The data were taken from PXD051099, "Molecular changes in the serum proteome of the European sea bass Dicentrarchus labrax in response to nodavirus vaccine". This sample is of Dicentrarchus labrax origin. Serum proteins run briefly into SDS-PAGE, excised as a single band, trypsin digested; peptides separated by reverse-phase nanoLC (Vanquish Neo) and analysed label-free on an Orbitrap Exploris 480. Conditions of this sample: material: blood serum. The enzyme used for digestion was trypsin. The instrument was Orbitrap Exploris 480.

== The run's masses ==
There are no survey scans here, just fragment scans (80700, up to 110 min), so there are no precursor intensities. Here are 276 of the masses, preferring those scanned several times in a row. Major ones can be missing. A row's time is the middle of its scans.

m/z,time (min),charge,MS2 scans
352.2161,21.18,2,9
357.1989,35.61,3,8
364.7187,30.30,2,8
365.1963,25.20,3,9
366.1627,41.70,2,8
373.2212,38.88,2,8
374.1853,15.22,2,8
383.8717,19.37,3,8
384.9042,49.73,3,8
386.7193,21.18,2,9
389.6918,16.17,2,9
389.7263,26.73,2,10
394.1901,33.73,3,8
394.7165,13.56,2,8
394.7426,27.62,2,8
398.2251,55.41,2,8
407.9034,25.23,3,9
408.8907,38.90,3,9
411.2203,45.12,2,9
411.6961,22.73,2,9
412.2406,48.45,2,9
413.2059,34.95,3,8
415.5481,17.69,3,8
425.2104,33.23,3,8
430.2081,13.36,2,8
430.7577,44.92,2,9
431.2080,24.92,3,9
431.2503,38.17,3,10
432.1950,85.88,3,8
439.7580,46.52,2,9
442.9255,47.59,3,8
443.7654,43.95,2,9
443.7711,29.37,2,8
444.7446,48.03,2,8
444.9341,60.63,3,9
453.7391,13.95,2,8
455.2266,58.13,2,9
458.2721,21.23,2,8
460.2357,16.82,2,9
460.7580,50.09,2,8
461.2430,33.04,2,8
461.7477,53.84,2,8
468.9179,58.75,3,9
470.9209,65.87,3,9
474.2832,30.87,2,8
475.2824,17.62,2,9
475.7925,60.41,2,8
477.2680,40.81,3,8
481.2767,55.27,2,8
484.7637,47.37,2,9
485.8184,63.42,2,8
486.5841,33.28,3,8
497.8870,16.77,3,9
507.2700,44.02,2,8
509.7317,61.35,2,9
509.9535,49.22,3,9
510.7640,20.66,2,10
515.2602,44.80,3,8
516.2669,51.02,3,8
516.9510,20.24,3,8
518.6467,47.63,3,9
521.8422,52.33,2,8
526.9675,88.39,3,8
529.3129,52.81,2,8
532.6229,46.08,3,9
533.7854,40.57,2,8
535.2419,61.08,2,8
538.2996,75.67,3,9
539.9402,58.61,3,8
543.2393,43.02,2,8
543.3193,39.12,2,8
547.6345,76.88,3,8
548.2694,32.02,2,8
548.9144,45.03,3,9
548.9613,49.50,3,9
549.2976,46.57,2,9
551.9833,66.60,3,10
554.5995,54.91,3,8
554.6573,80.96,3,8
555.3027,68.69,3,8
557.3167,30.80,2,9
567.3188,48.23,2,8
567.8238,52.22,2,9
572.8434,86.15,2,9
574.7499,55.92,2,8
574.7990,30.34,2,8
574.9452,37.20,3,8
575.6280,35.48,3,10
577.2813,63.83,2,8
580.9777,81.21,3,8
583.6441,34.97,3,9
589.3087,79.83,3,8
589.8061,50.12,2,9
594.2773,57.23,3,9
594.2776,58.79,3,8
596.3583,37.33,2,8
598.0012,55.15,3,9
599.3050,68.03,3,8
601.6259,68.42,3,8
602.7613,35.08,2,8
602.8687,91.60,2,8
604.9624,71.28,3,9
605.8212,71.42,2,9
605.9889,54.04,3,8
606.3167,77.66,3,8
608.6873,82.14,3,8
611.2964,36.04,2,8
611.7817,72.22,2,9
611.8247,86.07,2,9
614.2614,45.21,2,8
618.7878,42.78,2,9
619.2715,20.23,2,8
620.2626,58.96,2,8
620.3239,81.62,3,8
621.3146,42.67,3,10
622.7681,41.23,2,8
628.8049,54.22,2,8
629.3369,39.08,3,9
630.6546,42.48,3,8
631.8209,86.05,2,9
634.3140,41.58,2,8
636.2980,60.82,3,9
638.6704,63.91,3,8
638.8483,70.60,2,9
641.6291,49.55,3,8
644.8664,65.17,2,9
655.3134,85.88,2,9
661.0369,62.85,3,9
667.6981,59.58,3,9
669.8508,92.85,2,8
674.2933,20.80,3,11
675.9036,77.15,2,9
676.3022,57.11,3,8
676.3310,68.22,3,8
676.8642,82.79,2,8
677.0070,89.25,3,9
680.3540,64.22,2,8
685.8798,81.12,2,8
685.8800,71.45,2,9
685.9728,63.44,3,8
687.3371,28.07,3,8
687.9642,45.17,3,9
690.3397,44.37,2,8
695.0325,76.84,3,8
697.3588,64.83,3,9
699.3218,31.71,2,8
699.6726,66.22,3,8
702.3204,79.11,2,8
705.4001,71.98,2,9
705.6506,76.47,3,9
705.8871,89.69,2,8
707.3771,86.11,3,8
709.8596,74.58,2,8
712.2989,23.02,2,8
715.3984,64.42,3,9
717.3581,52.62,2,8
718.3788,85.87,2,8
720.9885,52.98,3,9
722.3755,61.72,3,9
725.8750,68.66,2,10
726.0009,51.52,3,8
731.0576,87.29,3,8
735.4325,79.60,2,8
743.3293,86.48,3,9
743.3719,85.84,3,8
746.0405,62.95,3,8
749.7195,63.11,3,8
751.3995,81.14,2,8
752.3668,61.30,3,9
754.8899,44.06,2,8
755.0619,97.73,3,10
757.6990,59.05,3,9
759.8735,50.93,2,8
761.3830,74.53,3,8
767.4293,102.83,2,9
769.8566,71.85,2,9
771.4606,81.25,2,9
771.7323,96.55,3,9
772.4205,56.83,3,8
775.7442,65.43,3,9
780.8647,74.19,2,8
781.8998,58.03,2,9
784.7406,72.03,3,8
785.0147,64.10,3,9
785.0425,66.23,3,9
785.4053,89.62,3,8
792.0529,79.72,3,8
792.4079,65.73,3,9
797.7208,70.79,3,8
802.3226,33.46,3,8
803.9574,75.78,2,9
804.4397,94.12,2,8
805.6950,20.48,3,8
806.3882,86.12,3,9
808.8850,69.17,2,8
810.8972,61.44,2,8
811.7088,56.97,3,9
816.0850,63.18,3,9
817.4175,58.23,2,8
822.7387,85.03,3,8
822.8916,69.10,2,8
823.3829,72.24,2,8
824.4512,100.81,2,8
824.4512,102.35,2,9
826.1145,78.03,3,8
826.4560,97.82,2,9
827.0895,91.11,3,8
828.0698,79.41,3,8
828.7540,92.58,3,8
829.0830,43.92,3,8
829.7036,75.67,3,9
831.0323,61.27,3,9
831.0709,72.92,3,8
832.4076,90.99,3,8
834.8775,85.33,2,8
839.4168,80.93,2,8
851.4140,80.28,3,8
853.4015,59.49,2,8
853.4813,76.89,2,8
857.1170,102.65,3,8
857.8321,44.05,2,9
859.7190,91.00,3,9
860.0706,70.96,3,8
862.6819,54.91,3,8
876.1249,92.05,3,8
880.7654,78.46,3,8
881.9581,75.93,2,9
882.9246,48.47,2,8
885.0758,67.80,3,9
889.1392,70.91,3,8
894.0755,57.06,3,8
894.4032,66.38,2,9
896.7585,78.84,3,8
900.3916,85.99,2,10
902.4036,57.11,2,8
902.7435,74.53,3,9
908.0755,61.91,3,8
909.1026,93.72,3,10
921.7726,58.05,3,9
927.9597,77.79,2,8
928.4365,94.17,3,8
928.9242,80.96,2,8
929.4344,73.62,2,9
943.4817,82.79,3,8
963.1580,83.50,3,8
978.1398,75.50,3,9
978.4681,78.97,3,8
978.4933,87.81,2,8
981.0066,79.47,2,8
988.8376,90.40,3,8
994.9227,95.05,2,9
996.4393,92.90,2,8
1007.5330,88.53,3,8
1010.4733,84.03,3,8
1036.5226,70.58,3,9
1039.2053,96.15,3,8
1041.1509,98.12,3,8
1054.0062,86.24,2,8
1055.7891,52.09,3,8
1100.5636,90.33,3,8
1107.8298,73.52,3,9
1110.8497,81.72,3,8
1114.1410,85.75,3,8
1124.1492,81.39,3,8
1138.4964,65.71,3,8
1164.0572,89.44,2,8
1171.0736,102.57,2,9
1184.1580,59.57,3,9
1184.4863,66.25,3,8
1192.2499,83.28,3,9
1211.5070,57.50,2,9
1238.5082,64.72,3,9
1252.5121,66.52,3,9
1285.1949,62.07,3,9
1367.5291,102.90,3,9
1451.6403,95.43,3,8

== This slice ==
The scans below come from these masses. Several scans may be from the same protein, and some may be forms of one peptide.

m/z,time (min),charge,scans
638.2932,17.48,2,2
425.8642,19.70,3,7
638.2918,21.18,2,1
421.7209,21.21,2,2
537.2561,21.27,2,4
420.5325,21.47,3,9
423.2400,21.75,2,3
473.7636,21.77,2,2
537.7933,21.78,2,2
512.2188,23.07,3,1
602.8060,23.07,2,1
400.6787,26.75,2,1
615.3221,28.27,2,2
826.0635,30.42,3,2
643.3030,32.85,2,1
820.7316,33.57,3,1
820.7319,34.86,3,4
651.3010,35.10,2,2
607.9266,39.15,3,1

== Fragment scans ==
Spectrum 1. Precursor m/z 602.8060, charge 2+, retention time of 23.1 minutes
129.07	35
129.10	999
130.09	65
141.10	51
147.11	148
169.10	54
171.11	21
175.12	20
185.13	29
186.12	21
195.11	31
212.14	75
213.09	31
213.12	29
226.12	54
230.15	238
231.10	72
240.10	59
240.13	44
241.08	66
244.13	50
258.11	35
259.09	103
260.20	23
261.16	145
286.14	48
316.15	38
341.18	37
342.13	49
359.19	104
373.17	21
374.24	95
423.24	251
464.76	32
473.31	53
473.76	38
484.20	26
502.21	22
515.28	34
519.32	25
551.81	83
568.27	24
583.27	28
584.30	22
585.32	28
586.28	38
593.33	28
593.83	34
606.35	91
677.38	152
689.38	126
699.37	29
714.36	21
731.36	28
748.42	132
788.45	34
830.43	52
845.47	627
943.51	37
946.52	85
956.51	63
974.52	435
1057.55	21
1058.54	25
Peak labels: {"y1-H2O": 129.10, "y1-NH3": 130.09, "y1": 147.11, "a2": 231.10, "internal PAA": 240.13, "b2-H2O": 241.08, "b2": 259.09, "y2": 260.20, "internal TPAA": 341.18, "b3-H2O": 342.13, "y9++": 423.24, "y10-H2O++": 464.76, "y10++": 473.76, "y5": 519.32, "y6": 606.35, "y7": 677.38, "y8": 748.42, "y9": 845.47, "y10": 946.52, "y11-H2O": 1057.55, "y11-NH3": 1058.54}
Sequences that fit: {"EQ(deam)TPAASSTAIK": "confident, 98%"}

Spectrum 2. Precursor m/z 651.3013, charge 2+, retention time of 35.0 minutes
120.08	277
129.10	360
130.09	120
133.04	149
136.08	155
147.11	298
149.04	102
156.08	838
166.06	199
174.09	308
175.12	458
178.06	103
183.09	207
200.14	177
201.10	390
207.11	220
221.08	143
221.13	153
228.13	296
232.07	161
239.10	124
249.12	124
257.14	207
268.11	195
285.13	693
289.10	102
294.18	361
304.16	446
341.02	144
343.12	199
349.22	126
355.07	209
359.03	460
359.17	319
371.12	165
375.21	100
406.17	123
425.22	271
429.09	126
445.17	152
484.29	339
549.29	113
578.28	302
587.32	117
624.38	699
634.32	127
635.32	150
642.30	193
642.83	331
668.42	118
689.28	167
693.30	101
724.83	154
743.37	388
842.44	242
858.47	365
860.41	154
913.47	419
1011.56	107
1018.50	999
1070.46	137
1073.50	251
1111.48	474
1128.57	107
Peak labels: {"y1-H2O": 129.10, "y1-NH3": 130.09, "C(cam) immonium": 133.04, "y1": 147.11, "a1": 201.10, "b2-H2O": 371.12, "y5": 549.29, "precursor-H2O++": 642.30, "y7": 743.37, "y8": 842.44, "y9": 913.47, "y10": 1073.50}
Sequences that fit: {"(ac)-WC(cam)AVGHAETTK": "probable, 90%"}

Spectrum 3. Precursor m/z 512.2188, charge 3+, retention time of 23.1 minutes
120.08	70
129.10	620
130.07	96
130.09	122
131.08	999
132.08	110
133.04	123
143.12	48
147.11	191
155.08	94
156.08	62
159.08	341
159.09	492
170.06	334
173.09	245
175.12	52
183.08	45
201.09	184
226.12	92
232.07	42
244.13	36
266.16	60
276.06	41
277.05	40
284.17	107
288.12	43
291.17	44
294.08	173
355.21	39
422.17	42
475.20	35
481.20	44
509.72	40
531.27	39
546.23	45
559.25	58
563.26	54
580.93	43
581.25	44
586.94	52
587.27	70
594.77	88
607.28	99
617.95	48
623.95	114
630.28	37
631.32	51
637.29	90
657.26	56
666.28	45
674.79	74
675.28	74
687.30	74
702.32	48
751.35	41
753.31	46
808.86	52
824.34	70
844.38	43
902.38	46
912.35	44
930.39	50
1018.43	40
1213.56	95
Peak labels: {"C(cam) immonium": 133.04, "W immonium": 159.09, "y2-H2O": 276.06, "y2": 294.08, "y3": 422.17, "y8++": 481.20, "y9++": 509.72, "y10++": 559.25, "y11++": 594.77, "y12-NH3++": 666.28, "y12++": 674.79, "y6": 753.31, "y7": 824.34, "y9": 1018.43}
Sequences that fit: {"WC(cam)AVGHAETTKC(cam)D": "confident, 99%"}

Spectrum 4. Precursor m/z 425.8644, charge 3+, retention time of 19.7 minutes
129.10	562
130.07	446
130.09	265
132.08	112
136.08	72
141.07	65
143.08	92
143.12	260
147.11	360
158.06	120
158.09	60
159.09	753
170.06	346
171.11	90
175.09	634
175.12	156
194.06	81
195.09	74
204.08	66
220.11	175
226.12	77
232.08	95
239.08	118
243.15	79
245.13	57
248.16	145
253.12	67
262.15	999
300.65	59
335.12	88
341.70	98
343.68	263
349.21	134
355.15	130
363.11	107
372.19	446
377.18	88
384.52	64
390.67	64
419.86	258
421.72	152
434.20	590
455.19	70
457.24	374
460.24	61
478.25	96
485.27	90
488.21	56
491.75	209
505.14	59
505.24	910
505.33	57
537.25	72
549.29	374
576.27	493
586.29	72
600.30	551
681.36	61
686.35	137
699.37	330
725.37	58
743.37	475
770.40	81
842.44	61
Relative to scan 2, this peptide measures about 26.02 Da lighter. Shared peaks include that scan's y1, y5, y7 and y8.
Peak labels: {"y1-H2O": 129.10, "y1-NH3": 130.09, "internal AV-CO": 143.12, "y1": 147.11, "W immonium": 159.09, "internal AV": 171.11, "a1": 175.09, "internal GH": 195.09, "internal C(cam)A-CO": 204.08, "internal C(cam)A": 232.08, "y2": 248.16, "a2": 335.12, "y6++": 343.68, "y3": 349.21, "b6-H2O++": 355.15, "b2": 363.11, "y7++": 372.19, "b7-H2O++": 390.67, "precursor-H2O+++": 419.86, "y8++": 421.72, "b8-H2O++": 455.19, "y9++": 457.24, "y4-H2O": 460.24, "y4": 478.25, "y10++": 537.25, "y5": 549.29, "y6": 686.35, "y7": 743.37, "y8": 842.44}
Sequences that fit: {"W(ox)C(cam)AVGHAETTK": "probable, 90%"}

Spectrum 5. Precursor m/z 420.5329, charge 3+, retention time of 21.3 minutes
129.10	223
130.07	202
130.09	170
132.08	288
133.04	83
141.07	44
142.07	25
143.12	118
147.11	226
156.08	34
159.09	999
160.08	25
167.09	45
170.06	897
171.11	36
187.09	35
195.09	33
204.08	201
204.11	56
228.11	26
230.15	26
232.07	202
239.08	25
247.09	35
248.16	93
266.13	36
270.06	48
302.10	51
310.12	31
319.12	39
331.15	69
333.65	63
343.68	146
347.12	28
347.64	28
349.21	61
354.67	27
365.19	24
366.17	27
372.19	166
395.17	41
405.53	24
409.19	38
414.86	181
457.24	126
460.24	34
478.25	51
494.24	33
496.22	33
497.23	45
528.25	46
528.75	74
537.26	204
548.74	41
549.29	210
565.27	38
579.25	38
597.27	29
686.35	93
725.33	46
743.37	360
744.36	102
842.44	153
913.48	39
Against scan 4, the neutral mass is about 15.99 Da lighter. Recurring here: scan 4's y5, y6, y6++, y7, y7++, y8, y9++ and y10++. Shifted by that mass: scan 4's b2 to 347.12.
Peak labels: {"y1-H2O": 129.10, "y1-NH3": 130.09, "C(cam) immonium": 133.04, "internal AV-CO": 143.12, "y1": 147.11, "W immonium": 159.09, "internal GH-CO": 167.09, "internal AV": 171.11, "internal GH": 195.09, "internal C(cam)A-CO": 204.08, "y2-H2O": 230.15, "internal C(cam)A": 232.07, "y2": 248.16, "internal GHA": 266.13, "a2": 319.12, "internal C(cam)AV": 331.15, "y6++": 343.68, "b2": 347.12, "y3": 349.21, "internal AVGH": 365.19, "y7++": 372.19, "internal GHAE": 395.17, "precursor-NH3+++": 414.86, "y9++": 457.24, "y4-H2O": 460.24, "y4": 478.25, "y10-H2O++": 528.25, "y10-NH3++": 528.75, "y10++": 537.26, "y5": 549.29, "y6": 686.35, "y7": 743.37, "y8": 842.44, "y9": 913.48}
Sequences that fit: {"WC(cam)AVGHAETTK": "confident, 99%"}

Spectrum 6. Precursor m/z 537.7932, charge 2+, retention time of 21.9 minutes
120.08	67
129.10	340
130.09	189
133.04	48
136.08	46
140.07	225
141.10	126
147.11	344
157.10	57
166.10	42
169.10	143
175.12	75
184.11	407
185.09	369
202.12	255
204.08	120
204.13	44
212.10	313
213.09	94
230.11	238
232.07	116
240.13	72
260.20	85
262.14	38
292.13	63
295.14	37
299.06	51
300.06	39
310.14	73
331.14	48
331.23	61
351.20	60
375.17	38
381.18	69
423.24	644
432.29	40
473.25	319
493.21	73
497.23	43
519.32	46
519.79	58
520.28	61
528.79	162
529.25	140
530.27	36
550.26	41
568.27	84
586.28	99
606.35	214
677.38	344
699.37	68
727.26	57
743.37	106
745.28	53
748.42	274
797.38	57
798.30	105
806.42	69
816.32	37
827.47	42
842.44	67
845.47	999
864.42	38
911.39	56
Compared with scan 1, the neutral mass is about 130.03 Da lighter. The peaks in common include that scan's y1, y2, y6, y7, y8, y9 and y9++.
Peak labels: {"y1-H2O": 129.10, "y1-NH3": 130.09, "internal PA-CO": 141.10, "y1": 147.11, "internal PA": 169.10, "a2": 202.12, "b2-H2O": 212.10, "b2-NH3": 213.09, "b2": 230.11, "internal PAA": 240.13, "y2": 260.20, "b3-NH3": 310.14, "y3": 331.23, "b4-NH3": 381.18, "y9++": 423.24, "y4": 432.29, "precursor-H2O++": 528.79, "y6": 606.35, "y7": 677.38, "y8": 748.42, "b9-H2O": 797.38, "y9": 845.47}
Sequences that fit: {"QTPAASSTAIK": "confident, 99%"}

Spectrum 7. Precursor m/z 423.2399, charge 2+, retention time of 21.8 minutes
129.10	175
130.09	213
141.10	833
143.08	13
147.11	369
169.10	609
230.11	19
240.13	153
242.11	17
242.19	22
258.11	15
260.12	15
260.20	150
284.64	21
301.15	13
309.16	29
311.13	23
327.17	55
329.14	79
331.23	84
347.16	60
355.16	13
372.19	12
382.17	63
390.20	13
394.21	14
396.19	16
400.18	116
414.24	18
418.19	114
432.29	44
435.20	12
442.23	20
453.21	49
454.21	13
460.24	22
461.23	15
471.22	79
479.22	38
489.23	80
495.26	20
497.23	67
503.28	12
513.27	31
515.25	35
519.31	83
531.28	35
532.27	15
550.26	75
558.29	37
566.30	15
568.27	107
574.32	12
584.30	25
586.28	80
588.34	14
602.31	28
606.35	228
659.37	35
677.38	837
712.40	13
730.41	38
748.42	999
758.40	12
Against scan 6, the neutral mass is about 229.11 Da lighter. The peaks in common include that scan's y1, y2, y3, y4, y6, y7 and y8.
Peak labels: {"y1-H2O": 129.10, "y1-NH3": 130.09, "a2": 141.10, "internal AA": 143.08, "y1": 147.11, "b2": 169.10, "internal AAS": 230.11, "b3": 240.13, "internal STA-H2O": 242.11, "y2-H2O": 242.19, "internal STA": 260.12, "y2": 260.20, "b4-H2O": 309.16, "b4": 327.17, "y3": 331.23, "internal ASST": 347.16, "b5-H2O": 396.19, "y4": 432.29, "b6-H2O": 497.23, "b6": 515.25, "y5": 519.31, "a7": 558.29, "b7-H2O": 568.27, "b7": 586.28, "y6-H2O": 588.34, "y6": 606.35, "y7-H2O": 659.37, "y7": 677.38, "y8-H2O": 730.41, "y8": 748.42}
Sequences that fit: {"PAASSTAIK": "confident, 99%"}

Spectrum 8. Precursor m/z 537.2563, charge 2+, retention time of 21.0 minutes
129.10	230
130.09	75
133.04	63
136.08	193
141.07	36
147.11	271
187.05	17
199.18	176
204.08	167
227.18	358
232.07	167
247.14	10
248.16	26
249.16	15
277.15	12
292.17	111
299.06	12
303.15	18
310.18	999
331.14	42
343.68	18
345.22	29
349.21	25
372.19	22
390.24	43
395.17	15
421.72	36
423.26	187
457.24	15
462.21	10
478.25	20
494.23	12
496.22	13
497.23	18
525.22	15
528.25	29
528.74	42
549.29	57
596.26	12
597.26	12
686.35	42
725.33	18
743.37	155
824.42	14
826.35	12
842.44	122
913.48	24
Relative to scan 5, the neutral mass is about 186.08 Da lighter. Recurring here: scan 5's y5, y6, y6++, y7, y7++, y8, y9 and y9++.
Peak labels: {"y1-H2O": 129.10, "y1-NH3": 130.09, "a1": 133.04, "y1": 147.11, "a2": 204.08, "b2": 232.07, "y2": 248.16, "a3": 303.15, "b3": 331.14, "y6++": 343.68, "y3": 349.21, "y7++": 372.19, "internal GHAE": 395.17, "y8++": 421.72, "y9++": 457.24, "y4": 478.25, "a5": 497.23, "b5": 525.22, "precursor-H2O++": 528.25, "precursor-NH3++": 528.74, "y5": 549.29, "b6": 596.26, "y6": 686.35, "y7": 743.37, "y8-H2O": 824.42, "b8": 826.35, "y8": 842.44, "y9": 913.48}
Sequences that fit: {"C(cam)AVGHAETTK": "confident, 99%"}

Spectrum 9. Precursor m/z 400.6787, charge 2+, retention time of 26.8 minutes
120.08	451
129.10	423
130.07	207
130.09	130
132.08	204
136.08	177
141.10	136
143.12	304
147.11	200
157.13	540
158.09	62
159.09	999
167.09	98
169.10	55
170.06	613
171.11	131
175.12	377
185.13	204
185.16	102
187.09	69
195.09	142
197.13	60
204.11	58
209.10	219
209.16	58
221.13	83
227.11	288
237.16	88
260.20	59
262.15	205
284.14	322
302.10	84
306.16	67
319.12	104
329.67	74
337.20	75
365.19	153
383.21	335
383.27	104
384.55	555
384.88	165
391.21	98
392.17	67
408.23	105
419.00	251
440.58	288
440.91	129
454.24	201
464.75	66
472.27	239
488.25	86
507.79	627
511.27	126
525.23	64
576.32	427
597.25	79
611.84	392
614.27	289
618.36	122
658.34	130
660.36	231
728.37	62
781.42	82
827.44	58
Compared with scan 5, the neutral mass is about 459.23 Da lighter. Moved by the same mass: scan 5's y6 to 227.11 (y2 here), y7 to 284.14 (y3 here), y8 to 383.21 (y4 here), y9 to 454.24 (y5 here).
Peak labels: {"W immonium": 159.09, "y2-H2O": 209.10, "y2": 227.11, "y3": 284.14, "a2": 319.12, "y4-H2O": 365.19, "y4": 383.21, "precursor-NH3++": 392.17, "y5": 454.24, "y6": 614.27}
Sequences that fit: {"WC(cam)AVGHA": "probable, 90%"}

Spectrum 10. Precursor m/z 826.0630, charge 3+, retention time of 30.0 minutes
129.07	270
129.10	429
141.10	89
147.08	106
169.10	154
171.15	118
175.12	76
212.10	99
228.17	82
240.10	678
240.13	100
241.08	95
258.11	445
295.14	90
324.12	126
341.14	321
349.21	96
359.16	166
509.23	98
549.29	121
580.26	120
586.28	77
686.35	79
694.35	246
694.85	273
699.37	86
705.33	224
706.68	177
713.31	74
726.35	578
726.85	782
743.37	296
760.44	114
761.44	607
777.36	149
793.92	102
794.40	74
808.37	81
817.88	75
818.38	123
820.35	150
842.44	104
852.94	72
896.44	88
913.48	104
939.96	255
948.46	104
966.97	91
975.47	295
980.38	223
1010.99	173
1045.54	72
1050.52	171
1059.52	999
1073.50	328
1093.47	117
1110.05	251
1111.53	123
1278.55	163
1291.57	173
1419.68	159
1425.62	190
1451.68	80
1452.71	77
Against scan 5, the neutral mass is about 1216.59 Da heavier. Shared peaks include scan 5's y3, y5, y6, y7, y8 and y9.
Peak labels: {"y1-H2O": 129.10, "internal PA-CO": 141.10, "internal PA": 169.10, "b2-H2O": 240.10, "internal PAA": 240.13, "b2": 258.11, "b3-H2O": 341.14, "y3": 349.21, "b3": 359.16, "b5-H2O": 509.23, "y5": 549.29, "b6-H2O": 580.26, "y6": 686.35, "y20+++": 706.68, "y7-NH3": 726.35, "y7": 743.37, "b15++": 817.88, "b15++ isotope": 818.38, "y8": 842.44, "y15++": 852.94, "y16++": 896.44, "y9": 913.48, "y17++": 939.96, "y18-NH3++": 966.97, "y18++": 975.47, "y19++": 1010.99, "y20-H2O++": 1050.52, "y20++": 1059.52, "y10": 1073.50, "y21++": 1110.05, "y11": 1291.57, "y12": 1419.68}
Sequences that fit: {"EQTPAASSTAIKW(diox)C(cam)AVGHAETTK": "probable, 90%"}

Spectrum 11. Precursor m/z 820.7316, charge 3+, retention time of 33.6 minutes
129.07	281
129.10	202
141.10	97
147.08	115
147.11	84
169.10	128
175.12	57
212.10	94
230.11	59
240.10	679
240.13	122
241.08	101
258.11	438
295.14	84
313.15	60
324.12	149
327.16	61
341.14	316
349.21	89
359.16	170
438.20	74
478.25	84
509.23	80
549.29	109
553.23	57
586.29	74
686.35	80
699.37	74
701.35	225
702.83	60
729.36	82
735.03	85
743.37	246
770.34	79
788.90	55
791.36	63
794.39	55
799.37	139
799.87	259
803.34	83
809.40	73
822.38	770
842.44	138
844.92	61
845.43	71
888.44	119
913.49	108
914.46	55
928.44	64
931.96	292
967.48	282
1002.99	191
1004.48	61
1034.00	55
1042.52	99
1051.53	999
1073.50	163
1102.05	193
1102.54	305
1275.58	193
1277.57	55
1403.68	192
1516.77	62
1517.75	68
Against scan 4, this peptide measures about 1184.60 Da heavier. Shared peaks include scan 4's y1, y3, y4, y5, y6, y7 and y8.
Peak labels: {"y1-H2O": 129.10, "internal PA-CO": 141.10, "y1": 147.11, "internal PA": 169.10, "a2": 230.11, "b2-H2O": 240.10, "b2": 258.11, "b3-H2O": 341.14, "y3": 349.21, "b3": 359.16, "b4-H2O": 438.20, "y4": 478.25, "b5-H2O": 509.23, "y5": 549.29, "y6": 686.35, "y20+++": 701.35, "y21+++": 735.03, "y7": 743.37, "y14++": 794.39, "y8": 842.44, "y15++": 844.92, "y16++": 888.44, "y9": 913.49, "y17++": 931.96, "y18++": 967.48, "y19++": 1002.99, "y20-H2O++": 1042.52, "y20++": 1051.53, "y10": 1073.50, "y21++": 1102.05, "y21++ isotope": 1102.54, "y11": 1275.58, "y12": 1403.68, "y13": 1516.77}
Sequences that fit: {"EQTPAASSTAIKW(ox)C(cam)AVGHAETTK": "probable, 90%"}

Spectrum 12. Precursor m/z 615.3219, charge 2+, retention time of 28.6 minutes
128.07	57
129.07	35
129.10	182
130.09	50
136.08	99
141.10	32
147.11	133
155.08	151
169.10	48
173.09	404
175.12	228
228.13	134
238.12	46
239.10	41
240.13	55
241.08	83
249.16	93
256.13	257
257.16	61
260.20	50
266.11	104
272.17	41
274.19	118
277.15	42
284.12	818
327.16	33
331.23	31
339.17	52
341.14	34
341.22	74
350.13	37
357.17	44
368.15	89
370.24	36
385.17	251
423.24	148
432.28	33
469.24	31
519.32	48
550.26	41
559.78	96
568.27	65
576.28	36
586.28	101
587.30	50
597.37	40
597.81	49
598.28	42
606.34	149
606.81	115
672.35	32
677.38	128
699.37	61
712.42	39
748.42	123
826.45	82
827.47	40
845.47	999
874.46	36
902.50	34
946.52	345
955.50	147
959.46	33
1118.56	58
Against scan 1, the neutral mass is about 25.03 Da heavier. Recurring here: that scan's y2, y5, y6, y7, y8, y9, y9++ and y10. Moved by the same mass: that scan's b2 to 284.12.
Peak labels: {"a1": 128.07, "y1-H2O": 129.10, "y1-NH3": 130.09, "internal PA-CO": 141.10, "y1": 147.11, "internal TA-H2O": 155.08, "internal PA": 169.10, "internal TA": 173.09, "internal PAA": 240.13, "a2": 256.13, "y2": 260.20, "b2-H2O": 266.11, "b2": 284.12, "internal QTP": 327.16, "y3": 331.23, "a3": 357.17, "b3-NH3": 368.15, "b3": 385.17, "y9++": 423.24, "y4": 432.28, "y5": 519.32, "y6": 606.34, "precursor-NH3++": 606.81, "y7": 677.38, "y8": 748.42, "y9-H2O": 827.47, "y9": 845.47, "y10": 946.52}
Sequences that fit: {"(+26)-EQTPAASSTAIK": "probable, 85%"}

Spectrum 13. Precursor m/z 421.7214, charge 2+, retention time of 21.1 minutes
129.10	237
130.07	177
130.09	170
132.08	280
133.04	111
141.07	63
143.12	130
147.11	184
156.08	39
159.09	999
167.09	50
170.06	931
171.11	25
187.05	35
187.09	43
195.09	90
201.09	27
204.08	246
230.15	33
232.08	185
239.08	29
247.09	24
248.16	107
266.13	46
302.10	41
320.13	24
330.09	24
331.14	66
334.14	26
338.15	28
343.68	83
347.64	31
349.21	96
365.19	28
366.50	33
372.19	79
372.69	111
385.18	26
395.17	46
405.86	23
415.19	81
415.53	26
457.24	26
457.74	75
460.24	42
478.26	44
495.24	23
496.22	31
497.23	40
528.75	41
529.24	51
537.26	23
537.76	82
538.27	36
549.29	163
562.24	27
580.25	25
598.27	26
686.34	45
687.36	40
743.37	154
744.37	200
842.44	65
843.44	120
Compared with scan 8, this peptide measures about 231.07 Da lighter. Shared peaks include scan 8's y2, y3, y4, y5, y6, y6++, y7 and y7++. Shifted by that mass: that scan's b6 to 365.19 (b4 here).
Peak labels: {"a2": 129.10, "y1-NH3": 130.09, "y1": 147.11, "y2-H2O": 230.15, "y2": 248.16, "internal GHA": 266.13, "y6++": 343.68, "y3": 349.21, "b4": 365.19, "y7++": 372.19, "internal GHAE": 395.17, "y4-H2O": 460.24, "y4": 478.26, "y5": 549.29, "y6": 686.34, "y7": 743.37, "precursor": 842.44}
Sequences that fit: {"VGHAETTK": "confident, 99%"}

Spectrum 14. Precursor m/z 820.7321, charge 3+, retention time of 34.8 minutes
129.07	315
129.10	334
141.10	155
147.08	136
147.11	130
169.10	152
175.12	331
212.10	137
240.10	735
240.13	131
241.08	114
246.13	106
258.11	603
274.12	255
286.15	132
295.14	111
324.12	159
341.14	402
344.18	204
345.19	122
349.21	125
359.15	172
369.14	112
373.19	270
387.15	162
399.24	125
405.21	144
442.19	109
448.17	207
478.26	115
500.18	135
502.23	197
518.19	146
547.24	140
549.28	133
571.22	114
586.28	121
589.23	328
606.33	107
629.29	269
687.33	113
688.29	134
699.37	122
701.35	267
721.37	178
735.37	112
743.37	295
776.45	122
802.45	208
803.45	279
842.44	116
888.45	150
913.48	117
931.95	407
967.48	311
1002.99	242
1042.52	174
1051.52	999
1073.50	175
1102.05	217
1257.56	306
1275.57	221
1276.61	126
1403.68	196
Same precursor as scan 11. Shared peaks include that scan's y12, y16++, y17++, y18++, y19++, y20++, y20+++ and y21++.
Peak labels: {"y1-H2O": 129.10, "internal PA-CO": 141.10, "y1": 147.11, "internal PA": 169.10, "b2-H2O": 240.10, "internal PAA": 240.13, "b2-NH3": 241.08, "b2": 258.11, "b3-H2O": 341.14, "y3": 349.21, "b3": 359.15, "y4": 478.26, "y5": 549.28, "y11-H2O++": 629.29, "y20+++": 701.35, "y7": 743.37, "y8": 842.44, "y16++": 888.45, "y9": 913.48, "y17++": 931.95, "y18++": 967.48, "y19++": 1002.99, "y20-H2O++": 1042.52, "y20++": 1051.52, "y10": 1073.50, "y21++": 1102.05, "y11-H2O": 1257.56, "y11": 1275.57, "y12": 1403.68}
Sequences that fit: {"EQTPAASSTAIKW(ox)C(cam)AVGHAETTK": "probable, 90%"}

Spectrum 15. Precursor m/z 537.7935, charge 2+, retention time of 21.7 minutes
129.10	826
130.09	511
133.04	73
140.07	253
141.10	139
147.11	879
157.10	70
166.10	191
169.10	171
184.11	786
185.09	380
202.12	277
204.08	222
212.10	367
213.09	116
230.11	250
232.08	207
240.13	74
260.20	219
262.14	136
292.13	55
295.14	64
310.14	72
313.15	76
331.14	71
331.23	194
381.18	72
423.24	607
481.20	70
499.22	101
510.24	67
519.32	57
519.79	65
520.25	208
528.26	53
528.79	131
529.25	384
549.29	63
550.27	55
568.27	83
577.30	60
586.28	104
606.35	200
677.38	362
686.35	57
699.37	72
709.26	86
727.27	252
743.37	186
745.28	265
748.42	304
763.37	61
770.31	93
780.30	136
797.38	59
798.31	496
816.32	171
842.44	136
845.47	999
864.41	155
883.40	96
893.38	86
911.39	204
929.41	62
The same precursor as scan 6 and at about the same time. The peaks in common include that scan's y1, y2, y3, y6, y7, y8, y9 and y9++.
Peak labels: {"y1-H2O": 129.10, "y1-NH3": 130.09, "internal PA-CO": 141.10, "y1": 147.11, "internal PA": 169.10, "a2": 202.12, "b2-H2O": 212.10, "b2-NH3": 213.09, "b2": 230.11, "internal PAA": 240.13, "y2": 260.20, "b3-NH3": 310.14, "y3": 331.23, "b4-NH3": 381.18, "y9++": 423.24, "precursor-H2O++": 528.79, "y6": 606.35, "y7": 677.38, "y8": 748.42, "b9-H2O": 797.38, "y9": 845.47}
Sequences that fit: {"QTPAASSTAIK": "confident, 99%"}

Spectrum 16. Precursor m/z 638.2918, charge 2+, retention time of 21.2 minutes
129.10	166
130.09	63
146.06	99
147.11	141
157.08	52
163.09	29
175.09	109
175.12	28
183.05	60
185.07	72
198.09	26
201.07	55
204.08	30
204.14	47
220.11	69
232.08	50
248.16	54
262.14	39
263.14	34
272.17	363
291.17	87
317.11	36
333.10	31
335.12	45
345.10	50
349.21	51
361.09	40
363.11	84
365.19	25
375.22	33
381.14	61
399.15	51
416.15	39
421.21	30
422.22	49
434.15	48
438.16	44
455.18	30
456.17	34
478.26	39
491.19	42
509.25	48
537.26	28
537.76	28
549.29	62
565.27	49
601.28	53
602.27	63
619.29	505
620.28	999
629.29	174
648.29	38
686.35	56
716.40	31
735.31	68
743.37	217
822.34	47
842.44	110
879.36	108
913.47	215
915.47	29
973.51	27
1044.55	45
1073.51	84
Same neutral mass as scan 4, at another charge. Shared peaks include scan 4's y2, y3, y4, y5, y6, y7, y8 and y10++.
Peak labels: {"y1-H2O": 129.10, "y1-NH3": 130.09, "y1": 147.11, "a1": 175.09, "y2": 248.16, "a2": 335.12, "b2-H2O": 345.10, "y3": 349.21, "b2": 363.11, "internal AVGH": 365.19, "b3": 434.15, "b8-H2O++": 455.18, "y4": 478.26, "y10++": 537.26, "y10++ isotope": 537.76, "y5": 549.29, "precursor-H2O++": 629.29, "y6": 686.35, "y7": 743.37, "y8": 842.44, "y9": 913.47, "y10": 1073.51}
Sequences that fit: {"W(ox)C(cam)AVGHAETTK": "probable, 90%"}

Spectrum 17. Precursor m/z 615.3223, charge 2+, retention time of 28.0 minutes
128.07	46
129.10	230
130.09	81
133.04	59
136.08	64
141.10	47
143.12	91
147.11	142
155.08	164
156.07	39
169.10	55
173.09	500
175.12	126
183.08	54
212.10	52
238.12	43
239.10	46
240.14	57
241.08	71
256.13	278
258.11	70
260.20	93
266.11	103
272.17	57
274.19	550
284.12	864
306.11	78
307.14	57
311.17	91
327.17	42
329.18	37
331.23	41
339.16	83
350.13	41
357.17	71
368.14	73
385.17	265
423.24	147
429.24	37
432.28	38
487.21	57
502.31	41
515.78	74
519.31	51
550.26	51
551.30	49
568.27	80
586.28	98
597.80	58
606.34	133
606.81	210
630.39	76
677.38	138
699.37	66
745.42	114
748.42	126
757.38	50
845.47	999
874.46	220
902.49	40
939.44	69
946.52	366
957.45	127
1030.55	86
The same precursor as scan 12. The peaks in common include that scan's y4, y5, y6, y7, y8, y9, y9++ and y10.
Peak labels: {"a1": 128.07, "y1-H2O": 129.10, "y1-NH3": 130.09, "internal PA-CO": 141.10, "y1": 147.11, "internal TA-H2O": 155.08, "b1": 156.07, "internal PA": 169.10, "internal TA": 173.09, "internal PAA": 240.14, "a2": 256.13, "y2": 260.20, "b2-H2O": 266.11, "b2": 284.12, "internal QTP": 327.17, "y3": 331.23, "a3": 357.17, "b3-NH3": 368.14, "b3": 385.17, "y9++": 423.24, "y4": 432.28, "y5": 519.31, "y6": 606.34, "precursor-NH3++": 606.81, "y7": 677.38, "y8": 748.42, "y9": 845.47, "y10": 946.52}
Sequences that fit: {"(+26)-EQTPAASSTAIK": "probable, 85%"}

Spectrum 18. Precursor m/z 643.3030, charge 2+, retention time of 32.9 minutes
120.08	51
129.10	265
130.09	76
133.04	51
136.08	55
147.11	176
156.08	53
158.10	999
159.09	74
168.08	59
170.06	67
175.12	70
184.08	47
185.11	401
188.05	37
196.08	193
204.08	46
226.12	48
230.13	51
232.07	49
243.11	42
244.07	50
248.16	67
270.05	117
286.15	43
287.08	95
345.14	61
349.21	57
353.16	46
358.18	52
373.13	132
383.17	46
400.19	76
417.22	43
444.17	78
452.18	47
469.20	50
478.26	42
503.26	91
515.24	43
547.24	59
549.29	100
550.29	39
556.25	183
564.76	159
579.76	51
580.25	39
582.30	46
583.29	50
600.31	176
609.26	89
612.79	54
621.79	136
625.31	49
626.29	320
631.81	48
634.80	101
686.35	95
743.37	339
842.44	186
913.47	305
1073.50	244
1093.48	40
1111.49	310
Relative to scan 5, this peptide measures about 26.01 Da heavier. Recurring here: scan 5's y2, y3, y4, y5, y6, y7, y8 and y9. Moved by the same mass: scan 5's b2 to 373.13.
Peak labels: {"y1-H2O": 129.10, "y1-NH3": 130.09, "C(cam) immonium": 133.04, "y1": 147.11, "W immonium": 159.09, "a1": 185.11, "y2": 248.16, "a2": 345.14, "y3": 349.21, "b2": 373.13, "b3": 444.17, "b8++": 469.20, "y4": 478.26, "y5": 549.29, "precursor-NH3++": 634.80, "y6": 686.35, "y7": 743.37, "y8": 842.44, "y9": 913.47, "y10": 1073.50}
Sequences that fit: {"(+26)-WC(cam)AVGHAETTK": "probable, 85%"}

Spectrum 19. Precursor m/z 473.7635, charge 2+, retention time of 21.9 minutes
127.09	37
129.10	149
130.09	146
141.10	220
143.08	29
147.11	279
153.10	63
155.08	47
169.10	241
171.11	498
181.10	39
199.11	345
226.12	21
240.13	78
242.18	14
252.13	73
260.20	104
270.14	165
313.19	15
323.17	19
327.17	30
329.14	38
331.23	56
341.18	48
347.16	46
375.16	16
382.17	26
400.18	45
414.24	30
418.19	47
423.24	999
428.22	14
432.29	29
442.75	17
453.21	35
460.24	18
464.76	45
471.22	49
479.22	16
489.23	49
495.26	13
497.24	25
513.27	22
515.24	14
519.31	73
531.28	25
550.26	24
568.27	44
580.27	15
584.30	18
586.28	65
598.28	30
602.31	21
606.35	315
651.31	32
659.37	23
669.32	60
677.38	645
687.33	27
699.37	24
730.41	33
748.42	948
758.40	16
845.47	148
Compared with scan 7, the neutral mass is about 101.05 Da heavier. Shared peaks include scan 7's y1, y2, y3, y5, y6, y7 and y8. Moved by the same mass: scan 7's b2 to 270.14 (b3 here), b3 to 341.18 (b4 here), b4 to 428.22 (b5 here), b7 to 687.33 (b8 here).
Peak labels: {"y1-H2O": 129.10, "y1-NH3": 130.09, "internal PA-CO": 141.10, "internal AA": 143.08, "y1": 147.11, "internal PA": 169.10, "a2": 171.11, "b2-H2O": 181.10, "b2": 199.11, "internal PAA": 240.13, "y2-H2O": 242.18, "b3-H2O": 252.13, "y2": 260.20, "b3": 270.14, "a4": 313.19, "b4-H2O": 323.17, "internal PAAS": 327.17, "y3": 331.23, "b4": 341.18, "internal ASST": 347.16, "y9-H2O++": 414.24, "y9++": 423.24, "b5": 428.22, "precursor-H2O++": 464.76, "b6-H2O": 497.24, "b6": 515.24, "y5": 519.31, "b7-H2O": 598.28, "y6": 606.35, "y7-H2O": 659.37, "b8-H2O": 669.32, "y7": 677.38, "b8": 687.33, "y8-H2O": 730.41, "y8": 748.42, "y9": 845.47}
Sequences that fit: {"TPAASSTAIK": "confident, 99%"}

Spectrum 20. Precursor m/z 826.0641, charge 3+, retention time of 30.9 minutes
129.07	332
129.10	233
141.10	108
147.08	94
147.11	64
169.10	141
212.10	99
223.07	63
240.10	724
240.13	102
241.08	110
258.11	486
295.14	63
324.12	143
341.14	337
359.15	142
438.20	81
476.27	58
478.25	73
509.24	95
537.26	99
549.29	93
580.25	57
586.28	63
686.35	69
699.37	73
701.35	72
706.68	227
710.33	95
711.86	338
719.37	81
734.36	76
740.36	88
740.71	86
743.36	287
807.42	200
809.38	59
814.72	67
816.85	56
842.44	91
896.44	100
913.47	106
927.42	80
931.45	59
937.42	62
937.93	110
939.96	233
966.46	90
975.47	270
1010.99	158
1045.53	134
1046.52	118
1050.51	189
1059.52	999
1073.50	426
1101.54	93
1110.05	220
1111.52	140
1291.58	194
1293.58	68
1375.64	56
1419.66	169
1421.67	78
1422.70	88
Same precursor as scan 10. The peaks in common include that scan's y12, y16++, y17++, y18++, y19++, y20++, y20+++ and y21++.
Peak labels: {"y1-H2O": 129.10, "internal PA-CO": 141.10, "y1": 147.11, "internal PA": 169.10, "b2-H2O": 240.10, "internal PAA": 240.13, "b2-NH3": 241.08, "b2": 258.11, "b3-H2O": 341.14, "b3": 359.15, "b4-H2O": 438.20, "y4": 478.25, "b5-H2O": 509.24, "y10++": 537.26, "y5": 549.29, "y6": 686.35, "y20+++": 706.68, "y12++": 710.33, "y7": 743.36, "y8": 842.44, "y16++": 896.44, "y9": 913.47, "y17-NH3++": 931.45, "y17++": 939.96, "y18-H2O++": 966.46, "y18++": 975.47, "y19++": 1010.99, "y20-H2O++": 1050.51, "y20++": 1059.52, "y10": 1073.50, "y21++": 1110.05, "y11": 1291.58, "y12": 1419.66}
Sequences that fit: {"EQTPAASSTAIKW(diox)C(cam)AVGHAETTK": "probable, 90%"}

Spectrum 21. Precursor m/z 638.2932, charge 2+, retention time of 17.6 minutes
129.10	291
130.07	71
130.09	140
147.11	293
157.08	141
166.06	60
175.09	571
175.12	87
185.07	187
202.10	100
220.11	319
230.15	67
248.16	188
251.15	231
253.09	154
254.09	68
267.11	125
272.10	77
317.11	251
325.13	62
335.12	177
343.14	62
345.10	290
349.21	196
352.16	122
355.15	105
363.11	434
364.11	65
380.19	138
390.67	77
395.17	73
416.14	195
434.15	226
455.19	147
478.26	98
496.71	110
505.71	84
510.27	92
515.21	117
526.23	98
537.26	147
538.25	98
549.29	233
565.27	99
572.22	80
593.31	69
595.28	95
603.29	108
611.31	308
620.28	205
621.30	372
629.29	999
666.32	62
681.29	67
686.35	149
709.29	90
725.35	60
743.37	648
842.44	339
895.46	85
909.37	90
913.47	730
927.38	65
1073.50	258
The same neutral mass as scan 4, in a different charge state, but 2 min earlier. The peaks in common include scan 4's y1, y2, y3, y5, y6, y7, y8 and y10++.
Peak labels: {"y1-H2O": 129.10, "y1-NH3": 130.09, "y1": 147.11, "a1": 175.09, "y2-H2O": 230.15, "y2": 248.16, "a2": 335.12, "b2-H2O": 345.10, "y3": 349.21, "b6-H2O++": 355.15, "b2": 363.11, "b7-H2O++": 390.67, "internal GHAE": 395.17, "b3-H2O": 416.14, "b3": 434.15, "b8-H2O++": 455.19, "b9-H2O++": 505.71, "b4-H2O": 515.21, "y10++": 537.26, "y5": 549.29, "precursor-H2O++": 629.29, "y6": 686.35, "b6-H2O": 709.29, "y7-H2O": 725.35, "y7": 743.37, "y8": 842.44, "y9-H2O": 895.46, "b8-H2O": 909.37, "y9": 913.47, "b8": 927.38, "y10": 1073.50}
Sequences that fit: {"W(ox)C(cam)AVGHAETTK": "probable, 90%"}

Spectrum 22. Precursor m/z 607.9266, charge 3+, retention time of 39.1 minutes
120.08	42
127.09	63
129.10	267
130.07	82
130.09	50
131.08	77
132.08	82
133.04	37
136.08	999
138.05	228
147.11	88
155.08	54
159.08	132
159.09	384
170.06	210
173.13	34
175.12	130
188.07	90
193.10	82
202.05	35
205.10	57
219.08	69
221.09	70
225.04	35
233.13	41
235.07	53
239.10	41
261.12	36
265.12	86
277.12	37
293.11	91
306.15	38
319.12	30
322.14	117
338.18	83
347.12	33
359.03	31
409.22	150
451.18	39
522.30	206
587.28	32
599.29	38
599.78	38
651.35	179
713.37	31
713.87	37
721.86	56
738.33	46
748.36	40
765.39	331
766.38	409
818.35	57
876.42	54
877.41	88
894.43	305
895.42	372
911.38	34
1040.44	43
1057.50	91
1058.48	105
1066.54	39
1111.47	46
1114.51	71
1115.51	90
Compared with scan 3, this peptide measures about 287.12 Da heavier. Shifted by that mass, divided by the ion's charge: scan 3's y6 to 1040.44 (y8 here), y7 to 1111.47 (y9 here), y11++ to 738.33 (y13++ here), y12++ to 818.35 (y14++ here).
Peak labels: {"C(cam) immonium": 133.04, "W immonium": 159.09, "y1": 205.10, "y2": 306.15, "a2": 319.12, "b2": 347.12, "y13++": 738.33, "y14++": 818.35, "b8": 911.38, "y8": 1040.44, "y9": 1111.47}
Sequences that fit: {"WC(cam)AVGHAETTKC(cam)DTW": "probable, 85%"}

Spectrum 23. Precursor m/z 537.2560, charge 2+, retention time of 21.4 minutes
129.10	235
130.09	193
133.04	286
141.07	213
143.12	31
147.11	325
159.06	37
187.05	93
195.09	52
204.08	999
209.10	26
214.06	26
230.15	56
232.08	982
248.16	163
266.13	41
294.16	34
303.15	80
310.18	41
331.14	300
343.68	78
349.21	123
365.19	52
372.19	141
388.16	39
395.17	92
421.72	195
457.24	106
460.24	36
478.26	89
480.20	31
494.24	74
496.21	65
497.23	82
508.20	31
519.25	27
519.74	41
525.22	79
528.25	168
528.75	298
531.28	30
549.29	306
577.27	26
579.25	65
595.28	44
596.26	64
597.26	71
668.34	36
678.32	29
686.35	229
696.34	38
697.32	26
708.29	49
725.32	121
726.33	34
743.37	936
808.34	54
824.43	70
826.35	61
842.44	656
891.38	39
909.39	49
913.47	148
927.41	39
The same precursor as scan 8 and at about the same time. The peaks in common include that scan's y6, y6++, y7, y7++, y8, y8++, y9 and y9++.
Peak labels: {"y1-H2O": 129.10, "y1-NH3": 130.09, "a1": 133.04, "y1": 147.11, "internal GH": 195.09, "a2": 204.08, "internal HA": 209.10, "b2-H2O": 214.06, "y2-H2O": 230.15, "b2": 232.08, "y2": 248.16, "internal GHA": 266.13, "internal VGH": 294.16, "a3": 303.15, "b3": 331.14, "y6++": 343.68, "y3": 349.21, "internal AVGH": 365.19, "y7++": 372.19, "b4": 388.16, "internal GHAE": 395.17, "y8++": 421.72, "y9++": 457.24, "y4-H2O": 460.24, "a5": 497.23, "b5": 525.22, "precursor-H2O++": 528.25, "precursor-NH3++": 528.75, "y5-H2O": 531.28, "y5": 549.29, "b6": 596.26, "y6-H2O": 668.34, "y6": 686.35, "y7": 743.37, "b8-H2O": 808.34, "y8-H2O": 824.43, "b8": 826.35, "y8": 842.44, "b9-H2O": 909.39, "y9": 913.47, "b9": 927.41}
Sequences that fit: {"C(cam)AVGHAETTK": "confident, 99%"}

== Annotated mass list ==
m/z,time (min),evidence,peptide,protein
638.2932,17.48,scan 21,W(ox)C(cam)AVGHAETTK,Serotransferrin (A0A8C4EEN9)
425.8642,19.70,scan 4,W(ox)C(cam)AVGHAETTK,Serotransferrin (A0A8C4EEN9)
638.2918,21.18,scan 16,W(ox)C(cam)AVGHAETTK,Serotransferrin (A0A8C4EEN9)
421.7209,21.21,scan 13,VGHAETTK,Serotransferrin (A0A8C4EEN9)
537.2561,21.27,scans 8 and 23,C(cam)AVGHAETTK,Serotransferrin (A0A8C4EEN9)
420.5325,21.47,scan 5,WC(cam)AVGHAETTK,Serotransferrin (A0A8C4EEN9)
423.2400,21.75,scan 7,PAASSTAIK,Serotransferrin (A0A8C4EEN9)
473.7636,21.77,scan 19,TPAASSTAIK,Serotransferrin (A0A8C4EEN9)
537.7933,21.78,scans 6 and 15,QTPAASSTAIK,Serotransferrin (A0A8C4EEN9)
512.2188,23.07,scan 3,WC(cam)AVGHAETTKC(cam)D,Serotransferrin (A0A8C4EEN9)
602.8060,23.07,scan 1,EQ(deam)TPAASSTAIK,Serotransferrin (A0A8C4EEN9)
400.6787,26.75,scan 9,WC(cam)AVGHA,Serotransferrin (A0A8C4EEN9)
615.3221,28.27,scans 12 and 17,(+26)-EQTPAASSTAIK,Serotransferrin (A0A8C4EEN9)
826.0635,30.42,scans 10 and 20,EQTPAASSTAIKW(diox)C(cam)AVGHAETTK,Serotransferrin (A0A8C4EEN9)
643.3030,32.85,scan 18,(+26)-WC(cam)AVGHAETTK,Serotransferrin (A0A8C4EEN9)
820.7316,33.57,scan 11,EQTPAASSTAIKW(ox)C(cam)AVGHAETTK,Serotransferrin (A0A8C4EEN9)
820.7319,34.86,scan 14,EQTPAASSTAIKW(ox)C(cam)AVGHAETTK,Serotransferrin (A0A8C4EEN9)
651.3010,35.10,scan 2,(ac)-WC(cam)AVGHAETTK,Serotransferrin (A0A8C4EEN9)
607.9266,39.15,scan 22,WC(cam)AVGHAETTKC(cam)DTW,Serotransferrin (A0A8C4EEN9)

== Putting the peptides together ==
- Scans 1, 2, 3, 4, 5, 6, 7, 8, 9, 10, 11, 12, 13, 14, 15, 16, 17, 18, 19, 20, 21, 22 and 23: 11 peptides of Serotransferrin (A0A8C4EEN9). These scans cover residues 331-357 of its 685 residues.